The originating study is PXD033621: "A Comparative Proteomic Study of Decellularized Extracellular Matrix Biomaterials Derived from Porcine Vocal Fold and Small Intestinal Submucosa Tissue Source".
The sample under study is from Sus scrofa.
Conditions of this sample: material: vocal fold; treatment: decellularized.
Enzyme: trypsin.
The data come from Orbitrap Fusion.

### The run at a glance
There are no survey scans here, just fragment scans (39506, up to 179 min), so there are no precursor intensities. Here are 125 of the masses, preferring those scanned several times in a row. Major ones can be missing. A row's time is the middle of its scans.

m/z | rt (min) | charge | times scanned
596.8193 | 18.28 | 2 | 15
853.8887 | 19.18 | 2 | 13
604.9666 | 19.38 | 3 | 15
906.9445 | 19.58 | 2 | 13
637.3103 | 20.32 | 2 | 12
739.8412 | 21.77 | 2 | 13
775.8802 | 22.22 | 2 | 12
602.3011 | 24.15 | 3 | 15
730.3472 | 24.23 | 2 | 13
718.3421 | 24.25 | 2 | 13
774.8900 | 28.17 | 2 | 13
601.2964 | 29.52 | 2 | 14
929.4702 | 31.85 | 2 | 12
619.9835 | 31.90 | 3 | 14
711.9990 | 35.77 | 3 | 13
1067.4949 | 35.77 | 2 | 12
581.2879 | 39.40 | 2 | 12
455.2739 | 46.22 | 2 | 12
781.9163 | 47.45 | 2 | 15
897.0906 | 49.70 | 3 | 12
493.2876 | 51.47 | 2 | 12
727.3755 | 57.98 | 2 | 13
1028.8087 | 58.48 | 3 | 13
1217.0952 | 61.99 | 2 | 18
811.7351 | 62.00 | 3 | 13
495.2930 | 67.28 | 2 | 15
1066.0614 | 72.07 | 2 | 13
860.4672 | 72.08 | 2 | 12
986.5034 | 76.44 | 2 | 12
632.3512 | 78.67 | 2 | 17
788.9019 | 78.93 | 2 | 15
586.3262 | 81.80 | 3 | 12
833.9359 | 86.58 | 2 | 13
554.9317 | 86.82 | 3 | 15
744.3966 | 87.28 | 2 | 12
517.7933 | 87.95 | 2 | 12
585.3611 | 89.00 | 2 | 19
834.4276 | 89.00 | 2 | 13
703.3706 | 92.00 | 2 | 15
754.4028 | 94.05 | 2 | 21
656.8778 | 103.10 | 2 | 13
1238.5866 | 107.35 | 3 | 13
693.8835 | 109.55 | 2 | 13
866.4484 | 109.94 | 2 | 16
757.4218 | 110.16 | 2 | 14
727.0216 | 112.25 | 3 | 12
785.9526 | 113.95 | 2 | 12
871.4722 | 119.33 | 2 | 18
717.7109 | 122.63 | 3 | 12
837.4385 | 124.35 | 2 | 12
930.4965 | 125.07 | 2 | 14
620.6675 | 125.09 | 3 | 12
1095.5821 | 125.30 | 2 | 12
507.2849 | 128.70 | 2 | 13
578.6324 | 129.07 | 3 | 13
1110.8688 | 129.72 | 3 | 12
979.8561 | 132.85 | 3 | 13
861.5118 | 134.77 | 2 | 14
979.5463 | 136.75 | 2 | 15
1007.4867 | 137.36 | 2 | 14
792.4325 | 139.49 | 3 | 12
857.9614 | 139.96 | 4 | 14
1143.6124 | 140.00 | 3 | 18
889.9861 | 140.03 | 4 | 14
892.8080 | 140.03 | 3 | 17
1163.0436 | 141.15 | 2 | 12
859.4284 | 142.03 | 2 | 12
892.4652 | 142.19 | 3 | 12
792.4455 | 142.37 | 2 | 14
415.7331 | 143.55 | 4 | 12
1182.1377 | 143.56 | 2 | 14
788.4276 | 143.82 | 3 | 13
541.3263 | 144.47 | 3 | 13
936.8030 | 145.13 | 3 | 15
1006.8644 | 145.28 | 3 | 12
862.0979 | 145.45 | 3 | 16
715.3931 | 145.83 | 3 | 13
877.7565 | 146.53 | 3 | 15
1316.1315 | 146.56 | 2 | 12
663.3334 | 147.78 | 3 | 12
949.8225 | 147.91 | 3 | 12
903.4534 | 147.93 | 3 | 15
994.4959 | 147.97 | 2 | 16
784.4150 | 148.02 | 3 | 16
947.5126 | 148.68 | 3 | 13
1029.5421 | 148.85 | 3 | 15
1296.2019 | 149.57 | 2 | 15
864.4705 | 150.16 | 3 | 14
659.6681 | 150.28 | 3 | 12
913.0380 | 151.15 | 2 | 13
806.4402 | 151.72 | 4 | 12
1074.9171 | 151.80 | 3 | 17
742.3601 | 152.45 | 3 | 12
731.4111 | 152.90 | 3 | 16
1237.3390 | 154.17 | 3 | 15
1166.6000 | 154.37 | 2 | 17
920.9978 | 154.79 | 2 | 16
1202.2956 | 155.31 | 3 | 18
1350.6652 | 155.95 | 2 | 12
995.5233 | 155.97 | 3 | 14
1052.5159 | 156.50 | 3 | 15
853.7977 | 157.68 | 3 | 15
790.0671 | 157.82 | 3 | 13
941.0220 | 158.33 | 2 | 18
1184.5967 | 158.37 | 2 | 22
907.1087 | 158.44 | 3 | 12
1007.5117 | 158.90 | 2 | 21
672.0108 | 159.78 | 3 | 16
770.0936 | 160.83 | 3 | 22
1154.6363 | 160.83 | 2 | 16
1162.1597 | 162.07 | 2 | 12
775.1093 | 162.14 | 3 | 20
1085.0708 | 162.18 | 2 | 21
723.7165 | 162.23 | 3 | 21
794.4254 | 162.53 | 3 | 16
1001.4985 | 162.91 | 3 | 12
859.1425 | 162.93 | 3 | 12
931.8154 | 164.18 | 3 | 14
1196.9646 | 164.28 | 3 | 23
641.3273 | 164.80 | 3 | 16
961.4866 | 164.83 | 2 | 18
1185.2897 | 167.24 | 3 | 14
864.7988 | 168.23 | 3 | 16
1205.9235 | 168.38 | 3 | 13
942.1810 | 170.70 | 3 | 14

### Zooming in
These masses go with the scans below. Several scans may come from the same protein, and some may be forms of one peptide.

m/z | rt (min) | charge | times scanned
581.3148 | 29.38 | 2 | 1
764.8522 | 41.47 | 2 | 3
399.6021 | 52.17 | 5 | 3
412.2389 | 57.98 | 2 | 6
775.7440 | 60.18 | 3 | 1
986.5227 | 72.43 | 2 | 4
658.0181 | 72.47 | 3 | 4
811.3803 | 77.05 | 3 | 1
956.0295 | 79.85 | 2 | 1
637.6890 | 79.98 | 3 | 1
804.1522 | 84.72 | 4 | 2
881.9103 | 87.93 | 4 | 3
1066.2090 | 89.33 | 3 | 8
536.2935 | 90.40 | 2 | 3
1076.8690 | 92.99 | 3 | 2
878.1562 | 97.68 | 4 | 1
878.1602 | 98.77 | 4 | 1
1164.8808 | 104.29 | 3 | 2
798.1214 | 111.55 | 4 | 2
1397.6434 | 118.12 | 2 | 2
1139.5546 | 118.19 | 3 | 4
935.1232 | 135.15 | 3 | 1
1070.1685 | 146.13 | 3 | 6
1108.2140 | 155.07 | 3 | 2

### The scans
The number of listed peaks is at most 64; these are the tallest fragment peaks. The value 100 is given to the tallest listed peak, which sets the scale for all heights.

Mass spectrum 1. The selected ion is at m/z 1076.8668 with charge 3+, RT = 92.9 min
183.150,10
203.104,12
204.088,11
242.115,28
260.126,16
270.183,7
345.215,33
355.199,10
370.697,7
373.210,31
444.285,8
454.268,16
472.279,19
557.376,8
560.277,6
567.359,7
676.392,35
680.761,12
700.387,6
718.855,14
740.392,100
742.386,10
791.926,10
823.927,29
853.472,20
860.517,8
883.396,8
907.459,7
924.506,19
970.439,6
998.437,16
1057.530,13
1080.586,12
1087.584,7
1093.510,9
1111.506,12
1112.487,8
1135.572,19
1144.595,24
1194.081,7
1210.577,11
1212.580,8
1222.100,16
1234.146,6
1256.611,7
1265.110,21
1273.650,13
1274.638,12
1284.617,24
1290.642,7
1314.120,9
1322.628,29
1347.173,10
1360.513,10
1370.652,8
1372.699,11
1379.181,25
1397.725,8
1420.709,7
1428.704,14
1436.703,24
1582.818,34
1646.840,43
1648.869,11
Sequence: TTGIVLDSGDGVTH[+15.9949]NVPIYEGYALPHAIM[+15.9949]R
Posterior probability: 45%
Close rivals: TTGIVLDSGDGVTH[+15.9949]NVPIYEGYALP[+15.9949]HAIMR [20%]; TTGIVLDSGDGVTH[+15.9949]NVPIYEGYALPH[+15.9949]AIMR [5%]
Fragment matches (top candidate):
m/z 740.392: y6
m/z 1646.840: y14
m/z 676.392: y6-CH4SO
m/z 345.215: a4
m/z 373.210: b4
m/z 1322.628: y24²⁺
m/z 823.927: y14²⁺
m/z 242.115: b3-H2O
m/z 1379.181: y25²⁺
m/z 1284.617: b25-H2O²⁺
m/z 1144.595: y10
m/z 1436.703: y12
m/z 1265.110: y23²⁺
m/z 853.472: y7
m/z 924.506: y8
m/z 1135.572: y20²⁺
m/z 472.279: b5
m/z 260.126: b3
m/z 454.268: b5-H2O
m/z 718.855: y12²⁺
m/z 1428.704: y26²⁺
m/z 1273.650: y11
m/z 1057.530: y18²⁺
m/z 203.104: b2
m/z 1372.699: y12-CH4SO
m/z 355.199: b4-H2O
m/z 791.926: y14-CH4SO²⁺
m/z 1347.173: y25-CH4SO²⁺
m/z 1314.120: y24-NH3²⁺
m/z 1212.580: y22-H2O²⁺
m/z 860.517: y8-CH4SO
m/z 444.285: a5
m/z 1370.652: y25-NH3²⁺
m/z 1256.611: y11-NH3
m/z 567.359: b6-H2O
m/z 370.697: y6²⁺
m/z 1087.584: y9
m/z 270.183: internal GIV
m/z 700.387: b7
m/z 560.277: internal PIYEG

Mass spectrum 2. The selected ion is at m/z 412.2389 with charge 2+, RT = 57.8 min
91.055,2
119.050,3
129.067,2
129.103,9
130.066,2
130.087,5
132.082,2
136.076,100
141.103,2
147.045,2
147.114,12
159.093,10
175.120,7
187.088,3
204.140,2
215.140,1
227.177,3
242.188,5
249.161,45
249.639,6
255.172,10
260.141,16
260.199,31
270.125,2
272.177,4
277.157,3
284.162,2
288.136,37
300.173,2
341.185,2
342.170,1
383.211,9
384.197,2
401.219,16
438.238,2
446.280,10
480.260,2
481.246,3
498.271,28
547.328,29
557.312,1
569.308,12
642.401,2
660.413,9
Sequence: [+27.9949]-IIAPPER
Posterior probability: 90%
Fragment matches:
m/z 498.271: y4
m/z 401.219: y3
m/z 569.308: y5
m/z 255.172: b2
m/z 383.211: y3-H2O
m/z 175.120: y1
m/z 249.639: y4²⁺
m/z 481.246: y4-NH3
m/z 227.177: a2
m/z 480.260: y4-H2O

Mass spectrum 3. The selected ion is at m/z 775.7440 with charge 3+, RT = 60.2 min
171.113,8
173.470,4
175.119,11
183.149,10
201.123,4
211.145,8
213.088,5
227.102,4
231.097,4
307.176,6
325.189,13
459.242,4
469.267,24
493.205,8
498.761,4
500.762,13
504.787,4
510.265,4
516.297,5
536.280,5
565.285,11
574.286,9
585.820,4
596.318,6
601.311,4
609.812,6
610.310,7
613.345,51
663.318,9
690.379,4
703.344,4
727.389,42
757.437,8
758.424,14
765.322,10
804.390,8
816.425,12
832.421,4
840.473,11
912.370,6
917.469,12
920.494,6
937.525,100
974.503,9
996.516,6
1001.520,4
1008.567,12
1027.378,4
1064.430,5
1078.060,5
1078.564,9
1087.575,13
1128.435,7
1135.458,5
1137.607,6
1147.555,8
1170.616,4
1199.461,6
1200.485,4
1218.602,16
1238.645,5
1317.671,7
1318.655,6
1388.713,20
Sequence: VAPEEHPTLLTEAPLNPK[+27.9949]ANR
Posterior probability: 90%
Fragment matches:
m/z 937.525: y8
m/z 613.345: y5
m/z 727.389: y6
m/z 469.267: y8²⁺
m/z 1388.713: b13
m/z 325.189: internal PLN
m/z 1087.575: b10
m/z 1008.567: y9
m/z 175.119: y1
m/z 840.473: y7
m/z 183.149: internal PL-CO
m/z 663.318: b6
m/z 1078.564: y19²⁺ iso1
m/z 974.503: b9
m/z 171.113: b2
m/z 493.205: internal PEEH
m/z 211.145: internal PL
m/z 1317.671: b12
m/z 307.176: y5²⁺
m/z 596.318: y5-NH3
m/z 920.494: y8-NH3
m/z 1137.607: y10
m/z 1238.645: y11
m/z 213.088: internal TE-H2O
m/z 516.297: y4
m/z 1078.060: y19²⁺
m/z 1170.616: b11-H2O
m/z 585.820: b11-H2O²⁺
m/z 227.102: internal PE
m/z 231.097: internal TE
m/z 504.787: y9²⁺

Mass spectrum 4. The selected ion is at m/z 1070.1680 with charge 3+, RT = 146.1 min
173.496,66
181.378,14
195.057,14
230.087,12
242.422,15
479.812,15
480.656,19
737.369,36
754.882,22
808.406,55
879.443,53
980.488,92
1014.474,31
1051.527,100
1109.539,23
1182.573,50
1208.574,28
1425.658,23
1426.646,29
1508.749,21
Sequence: DIKEK[+58.0055]LC[+58.0055]YVALDFENEMATAASSSSLEK
Posterior probability: 30%
Close rivals: DIK[+58.0055]EKLC[+58.0055]YVALDFENEMATAASSSSLEK [5%]
Fragment matches (top candidate):
m/z 1051.527: y11
m/z 980.488: y10
m/z 808.406: y8
m/z 879.443: y9
m/z 1182.573: y12
m/z 737.369: y7
m/z 1426.646: y25²⁺
m/z 1208.574: b9
m/z 1425.658: y14

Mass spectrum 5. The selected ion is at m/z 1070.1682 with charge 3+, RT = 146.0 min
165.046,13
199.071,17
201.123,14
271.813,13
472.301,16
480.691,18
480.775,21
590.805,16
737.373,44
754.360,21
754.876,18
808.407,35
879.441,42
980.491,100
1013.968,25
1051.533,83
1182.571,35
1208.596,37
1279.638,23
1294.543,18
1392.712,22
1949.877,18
Sequence: DIK[+58.0055]EKLC[+58.0055]YVALDFENEMATAASSSSLEK
Posterior probability: 20%
Close rivals: DIKEK[+58.0055]LC[+58.0055]YVALDFENEMATAASSSSLEK [20%]
Fragment matches (top candidate):
m/z 980.491: y10
m/z 1051.533: y11
m/z 737.373: y7
m/z 879.441: y9
m/z 1208.596: b9
m/z 1182.571: y12
m/z 808.407: y8
m/z 1013.968: b16²⁺
m/z 1279.638: b10
m/z 1392.712: b11
m/z 754.360: b12²⁺
m/z 201.123: a2

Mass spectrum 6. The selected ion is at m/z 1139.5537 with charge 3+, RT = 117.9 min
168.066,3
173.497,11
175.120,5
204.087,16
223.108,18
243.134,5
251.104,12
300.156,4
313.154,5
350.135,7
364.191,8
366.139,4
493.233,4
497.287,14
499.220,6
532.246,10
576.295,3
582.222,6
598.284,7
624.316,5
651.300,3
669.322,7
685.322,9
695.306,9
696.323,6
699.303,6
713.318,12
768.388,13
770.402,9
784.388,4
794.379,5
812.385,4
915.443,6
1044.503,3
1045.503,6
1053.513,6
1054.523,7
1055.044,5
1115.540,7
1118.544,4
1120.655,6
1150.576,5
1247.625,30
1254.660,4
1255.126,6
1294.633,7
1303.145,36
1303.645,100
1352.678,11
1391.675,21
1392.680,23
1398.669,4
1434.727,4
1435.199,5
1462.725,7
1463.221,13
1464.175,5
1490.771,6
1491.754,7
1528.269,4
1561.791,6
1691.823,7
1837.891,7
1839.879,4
Sequence: SYIEGYVPSQADVAVFEAVSGPPPADLC[+58.0055]HALR
Posterior probability: 90%
Fragment matches:
m/z 1303.645: y25²⁺ iso1
m/z 1303.145: y25²⁺
m/z 1247.625: y11
m/z 1392.680: y13 iso1
m/z 1391.675: y13
m/z 223.108: a2
m/z 1463.221: y28²⁺ iso1
m/z 713.318: b6
m/z 251.104: b2
m/z 1352.678: y26²⁺
m/z 532.246: b5-H2O
m/z 695.306: b6-H2O
m/z 685.322: a6
m/z 770.402: y6
m/z 364.191: b3
m/z 1294.633: y25-NH3²⁺
m/z 598.284: internal PSQADV
m/z 1837.891: y17
m/z 1054.523: y9 iso1
m/z 1462.725: y28²⁺
m/z 350.135: internal EGY
m/z 1053.513: y9
m/z 499.220: internal PSQAD
m/z 1561.791: y15
m/z 1150.576: y10
m/z 175.120: y1
m/z 243.134: internal IE
m/z 313.154: internal PSQ
m/z 624.316: y11²⁺
m/z 794.379: b7-H2O
m/z 493.233: b4
m/z 784.388: a7
m/z 300.156: internal IEG
m/z 812.385: b7

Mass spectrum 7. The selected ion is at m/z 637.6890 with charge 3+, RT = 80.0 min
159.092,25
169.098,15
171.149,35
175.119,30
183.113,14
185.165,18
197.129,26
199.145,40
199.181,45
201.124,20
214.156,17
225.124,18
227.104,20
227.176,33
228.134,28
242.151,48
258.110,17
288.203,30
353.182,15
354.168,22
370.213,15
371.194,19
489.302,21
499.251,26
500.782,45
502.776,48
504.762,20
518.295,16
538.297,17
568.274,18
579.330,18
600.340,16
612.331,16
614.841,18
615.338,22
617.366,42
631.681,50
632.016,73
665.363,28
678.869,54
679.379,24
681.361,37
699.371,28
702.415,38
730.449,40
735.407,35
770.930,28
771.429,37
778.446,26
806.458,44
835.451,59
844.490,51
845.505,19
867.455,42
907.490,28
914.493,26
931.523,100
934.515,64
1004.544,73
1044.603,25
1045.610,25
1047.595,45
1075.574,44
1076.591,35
Sequence: LQQEISPALSNLQQTLK
Posterior probability: 99%
Fragment matches:
m/z 931.523: y8
m/z 632.016: precursor-NH3³⁺
m/z 835.451: y15²⁺
m/z 844.490: y7
m/z 631.681: precursor-H2O³⁺
m/z 242.151: b2
m/z 867.455: b8
m/z 617.366: y5
m/z 730.449: y6
m/z 771.429: y14²⁺
m/z 681.361: b6-H2O
m/z 699.371: b6
m/z 499.251: b4
m/z 914.493: y8-NH3
m/z 1045.610: y9 iso1
m/z 1044.603: y9
m/z 489.302: y4
m/z 371.194: internal QEI
m/z 225.124: b2-NH3
m/z 214.156: a2
m/z 612.331: b5
m/z 600.340: y5-NH3
m/z 353.182: b3-NH3
m/z 370.213: b3

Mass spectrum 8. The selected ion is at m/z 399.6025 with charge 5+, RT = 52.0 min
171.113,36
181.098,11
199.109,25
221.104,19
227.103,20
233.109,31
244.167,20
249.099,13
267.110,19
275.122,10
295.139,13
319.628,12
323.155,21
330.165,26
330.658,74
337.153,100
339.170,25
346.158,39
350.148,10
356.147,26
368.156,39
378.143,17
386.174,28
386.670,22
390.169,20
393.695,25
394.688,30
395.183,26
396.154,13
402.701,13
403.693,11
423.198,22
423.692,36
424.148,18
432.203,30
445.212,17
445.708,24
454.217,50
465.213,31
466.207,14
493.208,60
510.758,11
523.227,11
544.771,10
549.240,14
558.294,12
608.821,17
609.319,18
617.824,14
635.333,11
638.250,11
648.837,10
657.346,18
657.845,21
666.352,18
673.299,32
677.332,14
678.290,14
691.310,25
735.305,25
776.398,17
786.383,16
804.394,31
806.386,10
Sequence: no reliable match

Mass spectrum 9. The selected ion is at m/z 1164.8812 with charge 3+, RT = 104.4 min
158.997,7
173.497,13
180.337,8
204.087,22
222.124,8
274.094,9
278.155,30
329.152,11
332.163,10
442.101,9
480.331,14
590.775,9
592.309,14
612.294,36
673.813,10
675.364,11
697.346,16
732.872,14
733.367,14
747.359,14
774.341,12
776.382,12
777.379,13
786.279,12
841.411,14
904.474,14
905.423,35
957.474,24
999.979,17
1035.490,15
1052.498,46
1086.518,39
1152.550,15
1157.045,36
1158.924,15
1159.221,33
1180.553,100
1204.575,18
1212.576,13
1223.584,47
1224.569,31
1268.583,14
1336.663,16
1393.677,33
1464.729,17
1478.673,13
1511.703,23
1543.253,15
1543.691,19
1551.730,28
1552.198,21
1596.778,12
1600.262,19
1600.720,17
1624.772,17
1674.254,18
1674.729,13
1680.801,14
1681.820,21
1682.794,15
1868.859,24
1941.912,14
Sequence: FRC[+58.0055]PETLFQPSFIGMESAGIHETTYNSIMK
Posterior probability: 99%
Fragment matches:
m/z 1180.553: b9
m/z 1223.584: y10
m/z 1052.498: b8
m/z 1086.518: y9
m/z 1157.045: y21²⁺
m/z 612.294: y10²⁺
m/z 905.423: b7
m/z 1393.677: y12
m/z 1159.221: precursor-NH3³⁺
m/z 278.155: y2
m/z 1551.730: y14
m/z 1868.859: y17
m/z 957.474: y8
m/z 1511.703: b12
m/z 1681.820: b14
m/z 1624.772: b13
m/z 1464.729: y13
m/z 1336.663: y11
m/z 697.346: y12²⁺
m/z 1152.550: a9
m/z 733.367: y13²⁺ iso1
m/z 592.309: y5
m/z 841.411: b14²⁺
m/z 732.872: y13²⁺
m/z 1680.801: y15
m/z 1268.583: b22²⁺
m/z 1941.912: b16
m/z 747.359: b12-H2O²⁺
m/z 1212.576: y22-NH3²⁺
m/z 776.382: y14²⁺
m/z 774.341: b6-H2O
m/z 673.813: b11-H2O²⁺
m/z 332.163: internal PSF
m/z 590.775: b9²⁺

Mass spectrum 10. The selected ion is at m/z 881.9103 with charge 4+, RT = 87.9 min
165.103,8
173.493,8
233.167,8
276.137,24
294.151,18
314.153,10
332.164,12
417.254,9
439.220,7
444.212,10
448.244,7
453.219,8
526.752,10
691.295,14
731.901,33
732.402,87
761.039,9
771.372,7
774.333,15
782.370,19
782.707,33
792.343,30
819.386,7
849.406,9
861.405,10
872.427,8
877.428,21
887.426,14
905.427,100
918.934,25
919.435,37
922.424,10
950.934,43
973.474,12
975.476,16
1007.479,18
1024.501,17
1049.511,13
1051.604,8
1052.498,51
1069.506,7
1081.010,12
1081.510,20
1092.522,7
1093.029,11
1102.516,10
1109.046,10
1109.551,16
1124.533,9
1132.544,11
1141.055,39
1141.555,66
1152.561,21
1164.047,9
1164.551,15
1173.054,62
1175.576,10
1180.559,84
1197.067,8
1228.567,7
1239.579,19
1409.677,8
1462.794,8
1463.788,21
Compared with scan 9, the neutral mass is about 31.99 Da heavier. Shared peaks include that scan's b7, b8 and b9. Moved by the same mass, divided by the ion's charge: scan 9's y21²⁺ to 1173.054.
Sequence: FRC[+58.0055]PETLFQPSFIGM[+15.9949]ESAGIHETTYNSIM[+15.9949]K
Posterior probability: 99%
Fragment matches:
m/z 905.427: b7
m/z 1180.559: b9
m/z 1141.555: y21-CH4SO²⁺ iso1
m/z 1173.054: y21²⁺
m/z 1052.498: b8
m/z 950.934: y17²⁺
m/z 1141.055: y21-CH4SO²⁺
m/z 919.435: y17-CH4SO²⁺ iso1
m/z 782.707: y21³⁺ iso1
m/z 792.343: b6
m/z 918.934: y17-CH4SO²⁺
m/z 276.137: internal FQ
m/z 877.428: a7
m/z 1152.561: a9
m/z 1081.510: y19²⁺ iso1
m/z 782.370: y21³⁺
m/z 1239.579: y10
m/z 1007.479: y18²⁺
m/z 294.151: y2
m/z 1024.501: a8
m/z 975.476: y18-CH4SO²⁺
m/z 1164.551: y21-NH3²⁺
m/z 774.333: b6-H2O
m/z 691.295: b5
m/z 973.474: y8
m/z 332.164: internal PSF
m/z 1081.010: y19²⁺
m/z 1093.029: y20-CH4SO²⁺ iso1
m/z 444.212: b7-H2O²⁺
m/z 922.424: y16²⁺
m/z 1102.516: y9
m/z 314.153: internal PSF-H2O
m/z 1175.576: y10-CH4SO
m/z 526.752: b8²⁺
m/z 1164.047: y21-H2O²⁺
m/z 1124.533: y20²⁺
m/z 1409.677: y12
m/z 453.219: b7²⁺
m/z 872.427: y7
m/z 1228.567: y22-NH3²⁺
m/z 771.372: y6
m/z 1092.522: y20-CH4SO²⁺

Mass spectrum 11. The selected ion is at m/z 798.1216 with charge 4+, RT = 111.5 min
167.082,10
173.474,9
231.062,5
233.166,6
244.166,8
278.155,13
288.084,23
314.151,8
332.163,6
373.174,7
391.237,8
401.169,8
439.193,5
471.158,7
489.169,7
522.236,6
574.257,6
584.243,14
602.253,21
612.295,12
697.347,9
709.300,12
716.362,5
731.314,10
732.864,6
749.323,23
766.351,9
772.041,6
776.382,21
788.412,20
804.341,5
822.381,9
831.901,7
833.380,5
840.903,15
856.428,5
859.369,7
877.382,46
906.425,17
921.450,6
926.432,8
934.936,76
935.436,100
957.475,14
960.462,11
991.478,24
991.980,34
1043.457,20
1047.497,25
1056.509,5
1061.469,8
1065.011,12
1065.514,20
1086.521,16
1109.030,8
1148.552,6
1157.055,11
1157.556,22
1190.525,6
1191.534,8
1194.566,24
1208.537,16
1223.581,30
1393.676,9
Against scan 9, the neutral mass is about 303.16 Da lighter. The peaks in common include scan 9's y9, y10, y10²⁺, y12, y12²⁺, y13²⁺, y14²⁺ and y21²⁺. Moved by the same mass: that scan's b7 to 602.253 (b5 here), b8 to 749.323 (b6 here), b9 to 877.382 (b7 here), b12 to 1208.537 (b10 here).
Sequence: C[+58.0055]PETLFQPSFIGMESAGIHETTYNSIMK
Posterior probability: 95%
Fragment matches:
m/z 935.436: y17²⁺ iso1
m/z 934.936: y17²⁺
m/z 877.382: b7
m/z 991.980: y18²⁺ iso1
m/z 1223.581: y10
m/z 991.478: y18²⁺
m/z 749.323: b6
m/z 1157.556: y21²⁺ iso1
m/z 602.253: b5
m/z 776.382: y14²⁺
m/z 1065.514: y19²⁺ iso1
m/z 1043.457: b9-H2O
m/z 906.425: y16²⁺
m/z 1208.537: b10
m/z 1086.521: y9
m/z 840.903: y15²⁺
m/z 584.243: b5-H2O
m/z 957.475: y8
m/z 278.155: y2
m/z 1065.011: y19²⁺
m/z 612.295: y10²⁺
m/z 1157.055: y21²⁺
m/z 731.314: b6-H2O
m/z 1393.676: y12
m/z 697.347: y12²⁺
m/z 1061.469: b9
m/z 1191.534: b10-H2O iso1
m/z 391.237: y3
m/z 314.151: internal PSF-H2O
m/z 471.158: b4-H2O
m/z 831.901: y15-H2O²⁺
m/z 489.169: b4
m/z 859.369: b7-H2O
m/z 1190.525: b10-H2O
m/z 574.257: a5
m/z 332.163: internal PSF
m/z 1148.552: y21-NH3²⁺
m/z 732.864: y13²⁺
m/z 856.428: y7
m/z 716.362: internal PETLFQ

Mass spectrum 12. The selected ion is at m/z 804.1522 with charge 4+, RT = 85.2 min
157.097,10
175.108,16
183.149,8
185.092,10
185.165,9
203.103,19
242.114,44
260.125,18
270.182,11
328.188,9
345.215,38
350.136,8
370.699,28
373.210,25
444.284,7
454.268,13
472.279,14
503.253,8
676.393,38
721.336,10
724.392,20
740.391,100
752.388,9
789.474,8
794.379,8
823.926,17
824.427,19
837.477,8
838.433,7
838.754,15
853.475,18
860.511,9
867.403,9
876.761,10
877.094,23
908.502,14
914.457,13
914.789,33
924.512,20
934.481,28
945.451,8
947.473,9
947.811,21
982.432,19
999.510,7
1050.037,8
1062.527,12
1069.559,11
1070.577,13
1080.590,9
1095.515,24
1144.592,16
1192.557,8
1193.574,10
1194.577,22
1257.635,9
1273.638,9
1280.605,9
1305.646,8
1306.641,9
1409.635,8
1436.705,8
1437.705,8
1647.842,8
Sequence: TTGIVLDSGDGVTHN[+0.9840]VPIYEGYALPHAIM[+15.9949]R
Posterior probability: 60%
Close rivals: TTGIVLDSGDGVTHN[+0.9840]VPIYEGYALP[+15.9949]HAIMR [25%]; TTGIVLDSGDGVTHN[+0.9840]VPIYEGYALPH[+15.9949]AIMR [10%]
Fragment matches (top candidate):
m/z 740.391: y6
m/z 242.114: b3-H2O
m/z 676.393: y6-CH4SO
m/z 345.215: a4
m/z 914.789: y25³⁺
m/z 370.699: y6²⁺
m/z 373.210: b4
m/z 877.094: y24³⁺
m/z 947.811: y26³⁺
m/z 924.512: y8
m/z 824.427: y14²⁺ iso1
m/z 203.103: b2
m/z 260.125: b3
m/z 853.475: y7
m/z 823.926: y14²⁺
m/z 1144.592: y10
m/z 175.108: a2
m/z 838.754: y23³⁺
m/z 472.279: b5
m/z 454.268: b5-H2O
m/z 270.182: internal GIV
m/z 157.097: internal GV
m/z 185.092: b2-H2O
m/z 752.388: y20³⁺
m/z 1273.638: y11
m/z 860.511: y8-CH4SO
m/z 328.188: internal VLD
m/z 1257.635: y23²⁺
m/z 789.474: y7-CH4SO
m/z 350.136: internal YEG
m/z 1050.037: y18²⁺
m/z 1437.705: b28-H2O²⁺
m/z 1436.705: y12
m/z 503.253: internal PIYE
m/z 444.284: a5
m/z 999.510: y17²⁺

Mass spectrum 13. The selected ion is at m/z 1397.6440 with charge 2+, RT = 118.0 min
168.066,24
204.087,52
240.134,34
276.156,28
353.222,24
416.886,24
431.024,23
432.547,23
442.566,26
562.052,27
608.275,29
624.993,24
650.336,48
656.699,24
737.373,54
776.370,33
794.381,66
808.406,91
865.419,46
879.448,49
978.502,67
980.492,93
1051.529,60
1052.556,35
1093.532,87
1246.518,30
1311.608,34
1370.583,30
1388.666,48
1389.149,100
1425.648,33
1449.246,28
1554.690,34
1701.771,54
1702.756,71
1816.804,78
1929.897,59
Sequence: EKLC[+58.0055]YVALDFENEMATAASSSSLEK
Posterior probability: 99%
Fragment matches:
m/z 1389.149: precursor-NH3²⁺
m/z 980.492: y10
m/z 808.406: y8
m/z 1093.532: b9
m/z 1816.804: y17
m/z 978.502: b8
m/z 794.381: b6
m/z 1051.529: y11
m/z 1929.897: y18
m/z 1701.771: y16
m/z 737.373: y7
m/z 879.448: y9
m/z 650.336: y6
m/z 865.419: b7
m/z 240.134: b2-H2O
m/z 1311.608: y13
m/z 1554.690: y15
m/z 1425.648: y14
m/z 776.370: b6-H2O
m/z 276.156: y2
m/z 353.222: b3-H2O

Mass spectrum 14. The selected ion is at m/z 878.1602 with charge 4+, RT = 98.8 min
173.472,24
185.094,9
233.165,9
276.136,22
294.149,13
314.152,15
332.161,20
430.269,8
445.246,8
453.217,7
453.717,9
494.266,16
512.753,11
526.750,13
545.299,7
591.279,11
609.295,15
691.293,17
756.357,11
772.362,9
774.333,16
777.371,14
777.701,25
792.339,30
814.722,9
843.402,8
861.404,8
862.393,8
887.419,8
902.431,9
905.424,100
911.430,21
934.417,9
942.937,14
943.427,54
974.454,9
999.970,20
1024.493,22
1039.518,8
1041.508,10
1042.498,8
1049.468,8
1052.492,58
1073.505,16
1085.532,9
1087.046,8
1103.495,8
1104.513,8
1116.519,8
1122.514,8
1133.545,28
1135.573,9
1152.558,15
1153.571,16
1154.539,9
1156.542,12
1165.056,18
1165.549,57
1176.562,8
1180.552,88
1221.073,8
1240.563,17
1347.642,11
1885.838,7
Relative to scan 10, this peptide measures about 15.00 Da lighter. Shared peaks include that scan's b5, b6, b7, b7²⁺, b8, b8²⁺, b9 and y2. Shifted by that mass, divided by the ion's charge: that scan's y17²⁺ to 943.427, y18²⁺ to 999.970, y19²⁺ to 1073.505, y21²⁺ to 1165.549, y21³⁺ to 777.371.
Sequence: FRC[+58.0055]PETLFQPSFIGMESAGIHETTYN[+0.9840]SIM[+15.9949]K
Posterior probability: 99%
Fragment matches:
m/z 905.424: b7
m/z 1180.552: b9
m/z 1052.492: b8
m/z 1165.549: y21²⁺
m/z 943.427: y17²⁺
m/z 792.339: b6
m/z 1133.545: y21-CH4SO²⁺
m/z 777.701: y21³⁺ iso1
m/z 1024.493: a8
m/z 276.136: internal FQ
m/z 911.430: y17-CH4SO²⁺
m/z 332.161: internal PSF
m/z 999.970: y18²⁺
m/z 691.293: b5
m/z 1240.563: y10
m/z 1073.505: y19²⁺
m/z 494.266: y4
m/z 1153.571: a9 iso1
m/z 774.333: b6-H2O
m/z 314.152: internal PSF-H2O
m/z 609.295: y5
m/z 1152.558: a9
m/z 777.371: y21³⁺
m/z 294.149: y2
m/z 526.750: b8²⁺
m/z 1156.542: y21-H2O²⁺
m/z 591.279: y5-H2O
m/z 756.357: b12²⁺
m/z 1041.508: y19-CH4SO²⁺
m/z 934.417: y17-H2O²⁺
m/z 974.454: y8
m/z 185.094: internal PS
m/z 772.362: y6
m/z 430.269: y4-CH4SO
m/z 445.246: internal PSFI
m/z 1103.495: y9
m/z 887.419: b7-H2O
m/z 1221.073: y22-NH3²⁺
m/z 1176.562: y10-CH4SO
m/z 545.299: y5-CH4SO
m/z 453.217: b7²⁺
m/z 1885.838: y17

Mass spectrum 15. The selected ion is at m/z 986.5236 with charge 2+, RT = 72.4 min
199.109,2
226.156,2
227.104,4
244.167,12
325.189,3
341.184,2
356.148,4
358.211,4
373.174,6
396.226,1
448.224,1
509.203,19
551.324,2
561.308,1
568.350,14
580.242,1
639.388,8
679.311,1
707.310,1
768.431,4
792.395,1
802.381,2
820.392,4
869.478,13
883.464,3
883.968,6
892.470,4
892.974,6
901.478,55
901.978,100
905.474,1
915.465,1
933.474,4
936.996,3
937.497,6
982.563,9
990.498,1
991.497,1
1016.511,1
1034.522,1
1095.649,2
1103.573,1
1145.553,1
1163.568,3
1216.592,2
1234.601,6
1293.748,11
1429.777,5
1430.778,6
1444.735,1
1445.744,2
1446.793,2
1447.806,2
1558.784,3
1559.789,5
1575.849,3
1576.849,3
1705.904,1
Sequence: VAPEEH[+15.9949]PTLLTEAPLNPK
Posterior probability: 70%
Fragment matches:
m/z 901.978: y16²⁺ iso1
m/z 901.478: y16²⁺
m/z 509.203: internal PEEH[+15.9949]
m/z 568.350: y5
m/z 869.478: y8
m/z 244.167: y2
m/z 1293.748: y12
m/z 982.563: y9
m/z 639.388: y6
m/z 892.974: y16-H2O²⁺ iso1
m/z 1430.778: y13-NH3 iso1
m/z 1429.777: y13-NH3
m/z 227.104: internal PE
m/z 356.148: internal PEE
m/z 768.431: y7
m/z 892.470: y16-H2O²⁺
m/z 358.211: y3
m/z 325.189: internal PLN
m/z 1576.849: y14 iso1
m/z 936.996: y17²⁺
m/z 1575.849: y14
m/z 1447.806: y13 iso1
m/z 1446.793: y13
m/z 551.324: y5-NH3
m/z 226.156: y2-H2O
m/z 341.184: y3-NH3
m/z 199.109: internal PT
m/z 1095.649: y10
m/z 679.311: b6
m/z 1103.573: b10
m/z 991.497: b9 iso1
m/z 990.498: b9
m/z 396.226: internal APLN

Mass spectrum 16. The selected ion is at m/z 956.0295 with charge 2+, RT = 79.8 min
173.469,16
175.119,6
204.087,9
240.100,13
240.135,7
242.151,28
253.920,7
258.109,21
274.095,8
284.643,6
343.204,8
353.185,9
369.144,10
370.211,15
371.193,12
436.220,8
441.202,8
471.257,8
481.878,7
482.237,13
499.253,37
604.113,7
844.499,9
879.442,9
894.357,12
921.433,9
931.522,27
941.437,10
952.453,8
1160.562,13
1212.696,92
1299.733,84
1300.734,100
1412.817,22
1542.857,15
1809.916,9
The same neutral mass as scan 7, in a different charge state and at about the same time. Shared peaks include that scan's b2, b3, b4, y7 and y8.
Sequence: LQQEISPALSNLQQTLK
Posterior probability: 90%
Fragment matches:
m/z 1300.734: y12 iso1
m/z 1212.696: y11
m/z 1299.733: y12
m/z 499.253: b4
m/z 242.151: b2
m/z 931.522: y8
m/z 1412.817: y13
m/z 258.109: internal QE
m/z 370.211: b3
m/z 240.100: internal QE-H2O
m/z 371.193: internal QEI
m/z 353.185: b3-NH3
m/z 844.499: y7
m/z 471.257: a4

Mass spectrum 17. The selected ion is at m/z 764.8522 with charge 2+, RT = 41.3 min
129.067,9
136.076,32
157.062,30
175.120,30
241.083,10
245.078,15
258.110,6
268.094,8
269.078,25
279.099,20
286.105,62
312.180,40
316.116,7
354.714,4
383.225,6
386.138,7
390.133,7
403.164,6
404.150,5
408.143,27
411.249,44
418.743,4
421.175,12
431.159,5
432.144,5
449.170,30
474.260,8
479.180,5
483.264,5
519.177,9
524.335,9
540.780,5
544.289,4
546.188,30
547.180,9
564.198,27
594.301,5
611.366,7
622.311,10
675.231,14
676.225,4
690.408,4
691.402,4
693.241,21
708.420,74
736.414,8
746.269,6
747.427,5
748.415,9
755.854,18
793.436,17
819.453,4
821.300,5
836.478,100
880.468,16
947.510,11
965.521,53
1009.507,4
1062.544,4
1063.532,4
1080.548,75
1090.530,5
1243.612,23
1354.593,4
Sequence: [+27.9949]-QEYDEAGPSIVHR
Posterior probability: 70%
Fragment matches:
m/z 836.478: y8
m/z 1080.548: y10
m/z 708.420: y6
m/z 286.105: b2
m/z 965.521: y9
m/z 411.249: y3
m/z 312.180: y2
m/z 136.076: imm. Y
m/z 546.188: b4-H2O
m/z 157.062: b1
m/z 449.170: b3
m/z 175.120: y1
m/z 564.198: b4
m/z 408.143: internal EYD
m/z 269.078: b2-NH3
m/z 1243.612: y11
m/z 693.241: b5
m/z 279.099: internal YD
m/z 755.854: precursor-H2O²⁺
m/z 245.078: internal DE
m/z 675.231: b5-H2O
m/z 421.175: a3
m/z 947.510: y9-H2O
m/z 622.311: y11²⁺
m/z 129.067: a1
m/z 748.415: y7-NH3
m/z 524.335: y4
m/z 474.260: y9-H2O²⁺
m/z 268.094: b2-H2O
m/z 611.366: y5
m/z 390.133: internal EYD-H2O
m/z 316.116: internal DEA
m/z 383.225: y7²⁺
m/z 258.110: a2
m/z 746.269: b6-H2O
m/z 432.144: b3-NH3
m/z 821.300: b7
m/z 747.427: y7-H2O
m/z 431.159: b3-H2O
m/z 483.264: y9²⁺
m/z 540.780: y10²⁺
m/z 479.180: internal YDEA
m/z 1062.544: y10-H2O
m/z 819.453: y8-NH3
m/z 354.714: y6²⁺
m/z 1354.593: b12
m/z 1063.532: y10-NH3
m/z 690.408: y6-H2O
m/z 418.743: y8²⁺

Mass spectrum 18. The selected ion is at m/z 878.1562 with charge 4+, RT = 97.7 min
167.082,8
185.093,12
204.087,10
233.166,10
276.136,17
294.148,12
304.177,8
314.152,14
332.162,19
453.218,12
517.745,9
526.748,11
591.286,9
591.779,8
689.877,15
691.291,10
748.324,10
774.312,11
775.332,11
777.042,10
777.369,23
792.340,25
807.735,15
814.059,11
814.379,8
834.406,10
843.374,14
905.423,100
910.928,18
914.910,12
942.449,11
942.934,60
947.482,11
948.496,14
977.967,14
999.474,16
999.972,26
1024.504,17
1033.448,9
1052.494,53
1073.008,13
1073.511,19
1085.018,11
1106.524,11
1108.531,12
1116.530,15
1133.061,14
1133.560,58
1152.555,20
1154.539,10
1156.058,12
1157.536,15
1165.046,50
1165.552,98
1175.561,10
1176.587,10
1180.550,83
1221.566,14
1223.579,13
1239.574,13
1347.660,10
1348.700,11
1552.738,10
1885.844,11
Sequence: FRC[+58.0055]PETLFQPSFIGM[+15.9949]ESAGIHETTYNSIMK as its M+1 isotope
Posterior probability: 50%
Close rivals: FRC[+58.0055]PETLFQPSFIGMESAGIHETTYN[+0.9840]SIM[+15.9949]K [30%]
Fragment matches (top candidate):
m/z 905.423: b7
m/z 1165.552: y21²⁺ iso1
m/z 1180.550: b9
m/z 942.934: y17²⁺
m/z 1052.494: b8
m/z 1165.046: y21²⁺
m/z 999.972: y18²⁺ iso1
m/z 792.340: b6
m/z 1152.555: a9
m/z 1073.511: y19²⁺ iso1
m/z 332.162: internal PSF
m/z 910.928: y17-CH4SO²⁺
m/z 276.136: internal FQ
m/z 1024.504: a8
m/z 999.474: y18²⁺
m/z 1116.530: y20²⁺
m/z 314.152: internal PSF-H2O
m/z 1223.579: y10
m/z 1073.008: y19²⁺
m/z 1156.058: y21-H2O²⁺
m/z 453.218: b7²⁺
m/z 185.093: internal PS
m/z 526.748: b8²⁺
m/z 777.042: y21³⁺
m/z 691.291: b5
m/z 517.745: b8-H2O²⁺
m/z 167.082: internal PS-H2O
m/z 304.177: b2

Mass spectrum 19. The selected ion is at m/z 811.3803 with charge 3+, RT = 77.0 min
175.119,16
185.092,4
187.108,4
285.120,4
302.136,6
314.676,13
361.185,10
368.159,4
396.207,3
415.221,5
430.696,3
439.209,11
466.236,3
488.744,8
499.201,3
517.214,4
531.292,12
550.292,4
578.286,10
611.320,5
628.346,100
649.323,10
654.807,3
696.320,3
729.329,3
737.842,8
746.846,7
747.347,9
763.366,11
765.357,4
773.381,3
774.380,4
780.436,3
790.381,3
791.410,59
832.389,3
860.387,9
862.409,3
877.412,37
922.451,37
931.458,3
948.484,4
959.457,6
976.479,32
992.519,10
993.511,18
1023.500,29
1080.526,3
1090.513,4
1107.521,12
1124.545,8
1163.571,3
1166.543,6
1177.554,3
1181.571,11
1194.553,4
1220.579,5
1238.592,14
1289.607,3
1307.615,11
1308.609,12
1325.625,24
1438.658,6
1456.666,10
Sequence: K[+58.0055]DLYANNVMSGGTTMYPGIADR
Posterior probability: 75%
Fragment matches:
m/z 628.346: y6
m/z 791.410: y7
m/z 922.451: y8
m/z 877.412: b7
m/z 976.479: b8
m/z 1023.500: y9
m/z 1325.625: y13
m/z 175.119: y1
m/z 1238.592: y12
m/z 314.676: y6²⁺
m/z 531.292: y5
m/z 1308.609: b12
m/z 1107.521: b9
m/z 763.366: b6
m/z 439.209: b7²⁺
m/z 1307.615: y13-H2O
m/z 1181.571: y11
m/z 361.185: y3
m/z 649.323: b5
m/z 1456.666: y14
m/z 578.286: b4
m/z 860.387: b7-NH3
m/z 747.347: b14-H2O²⁺ iso1
m/z 488.744: b8²⁺
m/z 1124.545: y10
m/z 746.846: b14-H2O²⁺
m/z 959.457: b8-NH3
m/z 1438.658: y14-H2O
m/z 302.136: b2
m/z 415.221: b3
m/z 1220.579: y12-H2O
m/z 611.320: y6-NH3
m/z 1194.553: b10
m/z 948.484: a8
m/z 550.292: a4
m/z 774.380: y7-NH3
m/z 396.207: y7²⁺
m/z 430.696: b7-NH3²⁺
m/z 654.807: b12²⁺
m/z 696.320: b13-H2O²⁺

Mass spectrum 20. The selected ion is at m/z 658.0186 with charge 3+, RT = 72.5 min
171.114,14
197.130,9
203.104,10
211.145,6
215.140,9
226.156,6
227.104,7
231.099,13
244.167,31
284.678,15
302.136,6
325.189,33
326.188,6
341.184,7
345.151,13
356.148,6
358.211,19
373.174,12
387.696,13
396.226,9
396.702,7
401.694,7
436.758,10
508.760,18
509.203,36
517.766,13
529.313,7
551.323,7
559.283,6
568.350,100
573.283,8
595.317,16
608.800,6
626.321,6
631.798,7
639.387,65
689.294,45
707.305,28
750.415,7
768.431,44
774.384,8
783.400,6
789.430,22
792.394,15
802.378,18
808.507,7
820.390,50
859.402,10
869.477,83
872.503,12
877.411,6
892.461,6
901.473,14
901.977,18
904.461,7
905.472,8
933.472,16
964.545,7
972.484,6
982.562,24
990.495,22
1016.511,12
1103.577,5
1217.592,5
Sequence: VAP[+15.9949]EEHPTLLTEAPLNPK
Posterior probability: 30%
Close rivals: VAPEEHP[+15.9949]TLLTEAPLNPK [30%]; VAPEEH[+15.9949]PTLLTEAPLNPK [10%]
Fragment matches (top candidate):
m/z 568.350: y5
m/z 869.477: y8
m/z 639.387: y6
m/z 768.431: y7
m/z 509.203: internal P[+15.9949]EEH
m/z 325.189: internal PLN
m/z 244.167: y2
m/z 707.305: internal P[+15.9949]EEHPT
m/z 982.562: y9
m/z 990.495: b9
m/z 358.211: y3
m/z 901.977: y16²⁺ iso1
m/z 284.678: y5²⁺
m/z 171.114: b2
m/z 901.473: y16²⁺
m/z 231.099: internal TE
m/z 859.402: b8-H2O
m/z 203.104: internal TE-CO
m/z 396.226: internal APLN
m/z 215.140: internal TL
m/z 197.130: internal TL-H2O
m/z 750.415: y7-H2O
m/z 341.184: y3-NH3
m/z 551.323: y5-NH3
m/z 964.545: y9-H2O
m/z 302.136: internal TEA
m/z 972.484: b9-H2O
m/z 877.411: b8
m/z 226.156: y2-H2O
m/z 211.145: internal PL
m/z 1103.577: b10

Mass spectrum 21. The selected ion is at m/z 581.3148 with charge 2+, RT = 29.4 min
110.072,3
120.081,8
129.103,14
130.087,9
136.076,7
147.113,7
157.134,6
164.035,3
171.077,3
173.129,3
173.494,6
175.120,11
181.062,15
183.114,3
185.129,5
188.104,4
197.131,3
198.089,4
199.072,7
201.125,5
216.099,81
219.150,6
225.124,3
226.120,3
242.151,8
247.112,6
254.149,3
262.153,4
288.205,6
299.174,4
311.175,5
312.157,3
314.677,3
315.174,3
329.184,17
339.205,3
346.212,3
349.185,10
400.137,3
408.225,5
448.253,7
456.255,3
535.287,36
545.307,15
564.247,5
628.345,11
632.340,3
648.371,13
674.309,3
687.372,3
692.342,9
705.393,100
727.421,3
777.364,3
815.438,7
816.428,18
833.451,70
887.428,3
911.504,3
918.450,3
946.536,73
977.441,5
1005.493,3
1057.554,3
Sequence: SQLQGLSVSSR
Posterior probability: 99%
Fragment matches:
m/z 705.393: y7
m/z 216.099: b2
m/z 946.536: y9
m/z 833.451: y8
m/z 535.287: y5
m/z 816.428: y8-NH3
m/z 329.184: b3
m/z 648.371: y6
m/z 175.120: y1
m/z 349.185: y3
m/z 242.151: internal QL
m/z 448.253: y4
m/z 199.072: b2-NH3
m/z 815.438: y8-H2O
m/z 408.225: y8-H2O²⁺
m/z 201.125: internal LS
m/z 311.175: b3-H2O
m/z 299.174: internal LQG
m/z 198.089: b2-H2O
m/z 262.153: y2
m/z 188.104: a2
m/z 173.129: internal LS-CO
m/z 183.114: internal LS-H2O
m/z 312.157: b3-NH3

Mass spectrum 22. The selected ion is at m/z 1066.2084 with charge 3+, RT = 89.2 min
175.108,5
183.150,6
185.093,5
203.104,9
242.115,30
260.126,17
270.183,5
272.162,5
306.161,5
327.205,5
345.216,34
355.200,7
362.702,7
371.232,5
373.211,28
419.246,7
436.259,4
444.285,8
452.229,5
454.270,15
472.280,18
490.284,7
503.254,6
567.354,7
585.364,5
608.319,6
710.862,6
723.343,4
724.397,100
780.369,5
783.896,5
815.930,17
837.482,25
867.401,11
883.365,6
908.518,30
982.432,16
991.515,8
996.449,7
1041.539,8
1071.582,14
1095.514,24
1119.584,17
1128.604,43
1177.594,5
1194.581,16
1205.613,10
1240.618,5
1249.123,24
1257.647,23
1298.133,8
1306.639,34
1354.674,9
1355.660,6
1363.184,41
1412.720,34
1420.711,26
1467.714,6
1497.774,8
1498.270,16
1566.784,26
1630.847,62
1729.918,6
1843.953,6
Sequence: TTGIVLDSGDGVTHNVPIYEGYALPHAIMR
Posterior probability: 99%
Fragment matches:
m/z 724.397: y6
m/z 1630.847: y14
m/z 1128.604: y10
m/z 1363.184: y25²⁺
m/z 345.216: a4
m/z 1412.720: y26²⁺
m/z 1306.639: y24²⁺
m/z 908.518: y8
m/z 242.115: b3-H2O
m/z 373.211: b4
m/z 1420.711: y12
m/z 1566.784: b16
m/z 837.482: y7
m/z 1249.123: y23²⁺
m/z 1257.647: y11
m/z 472.280: b5
m/z 260.126: b3
m/z 815.930: y14²⁺
m/z 1119.584: y20²⁺
m/z 1498.270: y28²⁺ iso1
m/z 454.270: b5-H2O
m/z 1071.582: y9
m/z 1205.613: y22²⁺
m/z 1354.674: y25-NH3²⁺
m/z 203.104: b2
m/z 444.285: a5
m/z 1298.133: y24-NH3²⁺
m/z 1041.539: y18²⁺
m/z 1497.774: y28²⁺
m/z 419.246: y3
m/z 362.702: y6²⁺
m/z 567.354: b6-H2O
m/z 355.200: b4-H2O
m/z 490.284: y4
m/z 1843.953: y16
m/z 1467.714: b15
m/z 1729.918: y15
m/z 503.254: internal PIYE
m/z 710.862: y12²⁺
m/z 1240.618: y11-NH3
m/z 272.162: internal TGI
m/z 306.161: y2
m/z 270.183: internal GIV
m/z 585.364: b6
m/z 185.093: b2-H2O
m/z 371.232: internal TGIV
m/z 452.229: internal VTHN
m/z 783.896: b16²⁺
m/z 175.108: a2
m/z 723.343: internal PIYEGY

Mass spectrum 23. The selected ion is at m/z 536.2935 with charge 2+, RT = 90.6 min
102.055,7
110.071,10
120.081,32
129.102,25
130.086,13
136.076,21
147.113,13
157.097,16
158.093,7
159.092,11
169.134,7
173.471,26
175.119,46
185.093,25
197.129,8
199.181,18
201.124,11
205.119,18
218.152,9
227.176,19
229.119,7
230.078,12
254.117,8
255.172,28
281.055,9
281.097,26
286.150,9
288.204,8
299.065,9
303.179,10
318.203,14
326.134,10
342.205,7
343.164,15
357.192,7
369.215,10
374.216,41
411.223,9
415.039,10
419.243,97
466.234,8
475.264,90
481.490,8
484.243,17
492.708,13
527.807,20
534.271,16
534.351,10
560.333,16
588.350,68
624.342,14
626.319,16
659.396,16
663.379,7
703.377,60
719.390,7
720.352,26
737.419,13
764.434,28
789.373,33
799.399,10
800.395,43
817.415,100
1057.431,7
Sequence: SPALDGKVER
Posterior probability: 90%
Fragment matches:
m/z 588.350: y5
m/z 703.377: y6
m/z 175.119: y1
m/z 185.093: b2
m/z 484.243: b5
m/z 157.097: a2
m/z 369.215: b4
m/z 286.150: y2-H2O
m/z 466.234: b5-H2O
m/z 158.093: y1-NH3
m/z 102.055: imm. E

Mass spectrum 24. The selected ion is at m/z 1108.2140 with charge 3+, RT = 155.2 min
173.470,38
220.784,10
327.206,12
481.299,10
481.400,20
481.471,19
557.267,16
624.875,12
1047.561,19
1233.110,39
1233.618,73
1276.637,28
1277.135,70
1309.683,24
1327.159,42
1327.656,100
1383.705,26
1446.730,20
Sequence: DSSGPILTSPQTYMDGLLHYVSVISDNSGLR
Posterior probability: 60%
Fragment matches:
m/z 1327.656: y24²⁺ iso1
m/z 1233.618: y22²⁺ iso1
m/z 1277.135: y23²⁺ iso1
m/z 1327.159: y24²⁺
m/z 1233.110: y22²⁺
m/z 1276.637: y23²⁺
m/z 1383.705: y25²⁺
m/z 1309.683: y12
m/z 1446.730: y13
m/z 1047.561: y10
m/z 557.267: b6

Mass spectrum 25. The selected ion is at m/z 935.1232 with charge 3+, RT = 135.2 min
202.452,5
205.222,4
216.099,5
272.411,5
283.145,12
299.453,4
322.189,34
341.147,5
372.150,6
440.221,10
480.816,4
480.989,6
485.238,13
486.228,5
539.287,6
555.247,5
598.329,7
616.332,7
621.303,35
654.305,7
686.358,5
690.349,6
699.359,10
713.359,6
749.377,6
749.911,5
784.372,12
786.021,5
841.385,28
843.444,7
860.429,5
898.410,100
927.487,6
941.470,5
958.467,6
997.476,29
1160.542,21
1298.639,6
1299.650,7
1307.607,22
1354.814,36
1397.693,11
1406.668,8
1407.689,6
Sequence: SSNTLLNLDPENVVFYVGGYPSDFR
Posterior probability: 99%
Fragment matches:
m/z 898.410: y8
m/z 621.303: y5
m/z 322.189: y2
m/z 997.476: y9
m/z 841.385: y7
m/z 1307.607: y11
m/z 1160.542: y10
m/z 485.238: b5-H2O
m/z 784.372: y6
m/z 1397.693: b13
m/z 1406.668: y12
m/z 843.444: b8
m/z 616.332: b6
m/z 654.305: y11²⁺
m/z 598.329: b6-H2O
m/z 1299.650: b12 iso1
m/z 372.150: b4-H2O
m/z 713.359: b7-NH3
m/z 539.287: internal PENVV
m/z 1298.639: b12
m/z 941.470: b9-NH3
m/z 216.099: internal NT
m/z 341.147: internal PEN
m/z 486.228: b5-NH3

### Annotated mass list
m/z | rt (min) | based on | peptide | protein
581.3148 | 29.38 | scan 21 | SQLQGLSVSSR | LAMA3
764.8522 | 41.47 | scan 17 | [+27.9949]-QEYDEAGPSIVHR (uncertain) | ACTA1, if the peptide is right
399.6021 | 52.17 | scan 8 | no label | -
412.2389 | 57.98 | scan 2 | [+27.9949]-IIAPPER | ACTA1 (or a close relative)
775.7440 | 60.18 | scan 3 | VAPEEHPTLLTEAPLNPK[+27.9949]ANR | ACTA1
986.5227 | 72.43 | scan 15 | VAPEEH[+15.9949]PTLLTEAPLNPK (uncertain) | ACTA1, if the peptide is right
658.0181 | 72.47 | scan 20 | VAP[+15.9949]EEHPTLLTEAPLNPK (only a guess) | ACTA1, if the peptide is right
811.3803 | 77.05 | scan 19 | K[+58.0055]DLYANNVMSGGTTMYPGIADR (uncertain) | ACTA1, if the peptide is right
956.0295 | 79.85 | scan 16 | LQQEISPALSNLQQTLK | LAMA3
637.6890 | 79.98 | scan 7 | LQQEISPALSNLQQTLK | LAMA3
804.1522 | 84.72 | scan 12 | TTGIVLDSGDGVTHN[+0.9840]VPIYEGYALPHAIM[+15.9949]R (site uncertain) | ACTA1
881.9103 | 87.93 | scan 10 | FRC[+58.0055]PETLFQPSFIGM[+15.9949]ESAGIHETTYNSIM[+15.9949]K | ACTA1
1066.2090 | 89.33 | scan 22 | TTGIVLDSGDGVTHNVPIYEGYALPHAIMR | ACTA1
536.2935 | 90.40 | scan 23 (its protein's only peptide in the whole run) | SPALDGKVER | PPIP5K1 (rests on one peptide)
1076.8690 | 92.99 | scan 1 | TTGIVLDSGDGVTH[+15.9949]NVPIYEGYALPHAIM[+15.9949]R (only a guess) | ACTA1, if the peptide is right
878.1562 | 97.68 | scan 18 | FRC[+58.0055]PETLFQPSFIGM[+15.9949]ESAGIHETTYNSIMK as its M+1 isotope (uncertain) | ACTA1, if the peptide is right
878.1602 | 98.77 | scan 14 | FRC[+58.0055]PETLFQPSFIGMESAGIHETTYN[+0.9840]SIM[+15.9949]K | ACTA1
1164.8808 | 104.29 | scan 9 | FRC[+58.0055]PETLFQPSFIGMESAGIHETTYNSIMK | ACTA1
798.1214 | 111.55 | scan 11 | C[+58.0055]PETLFQPSFIGMESAGIHETTYNSIMK | ACTA1
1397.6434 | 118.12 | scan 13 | EKLC[+58.0055]YVALDFENEMATAASSSSLEK | ACTA1
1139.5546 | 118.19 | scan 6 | SYIEGYVPSQADVAVFEAVSGPPPADLC[+58.0055]HALR | EEF1B
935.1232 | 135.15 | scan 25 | SSNTLLNLDPENVVFYVGGYPSDFR | LAMA3
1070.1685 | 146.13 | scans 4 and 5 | DIKEK[+58.0055]LC[+58.0055]YVALDFENEMATAASSSSLEK (only a guess) | ACTA1, if the peptide is right
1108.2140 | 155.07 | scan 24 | DSSGPILTSPQTYMDGLLHYVSVISDNSGLR (uncertain) | LAMA3, if the peptide is right

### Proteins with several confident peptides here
- Scans 2, 3, 9, 10, 11, 12, 13, 14 and 22: 6 peptides of Actin, alpha skeletal muscle (ACTA1, P68137). These scans cover residues 98-118, 150-179, 216-240, 257-286 and 331-337 of its 377 residues. 1 of the peptides could also come from a close relative. Scans 1, 4, 5, 15, 17, 18, 19 and 20 may belong here too.
- Scans 7, 16, 21 and 25: 3 peptides of Laminin subunit alpha-3 (LAMA3, F1SBB3). These scans cover residues 1856-1866, 2248-2264 and 2535-2559 of its 3345 residues. Scan 24 may belong here too.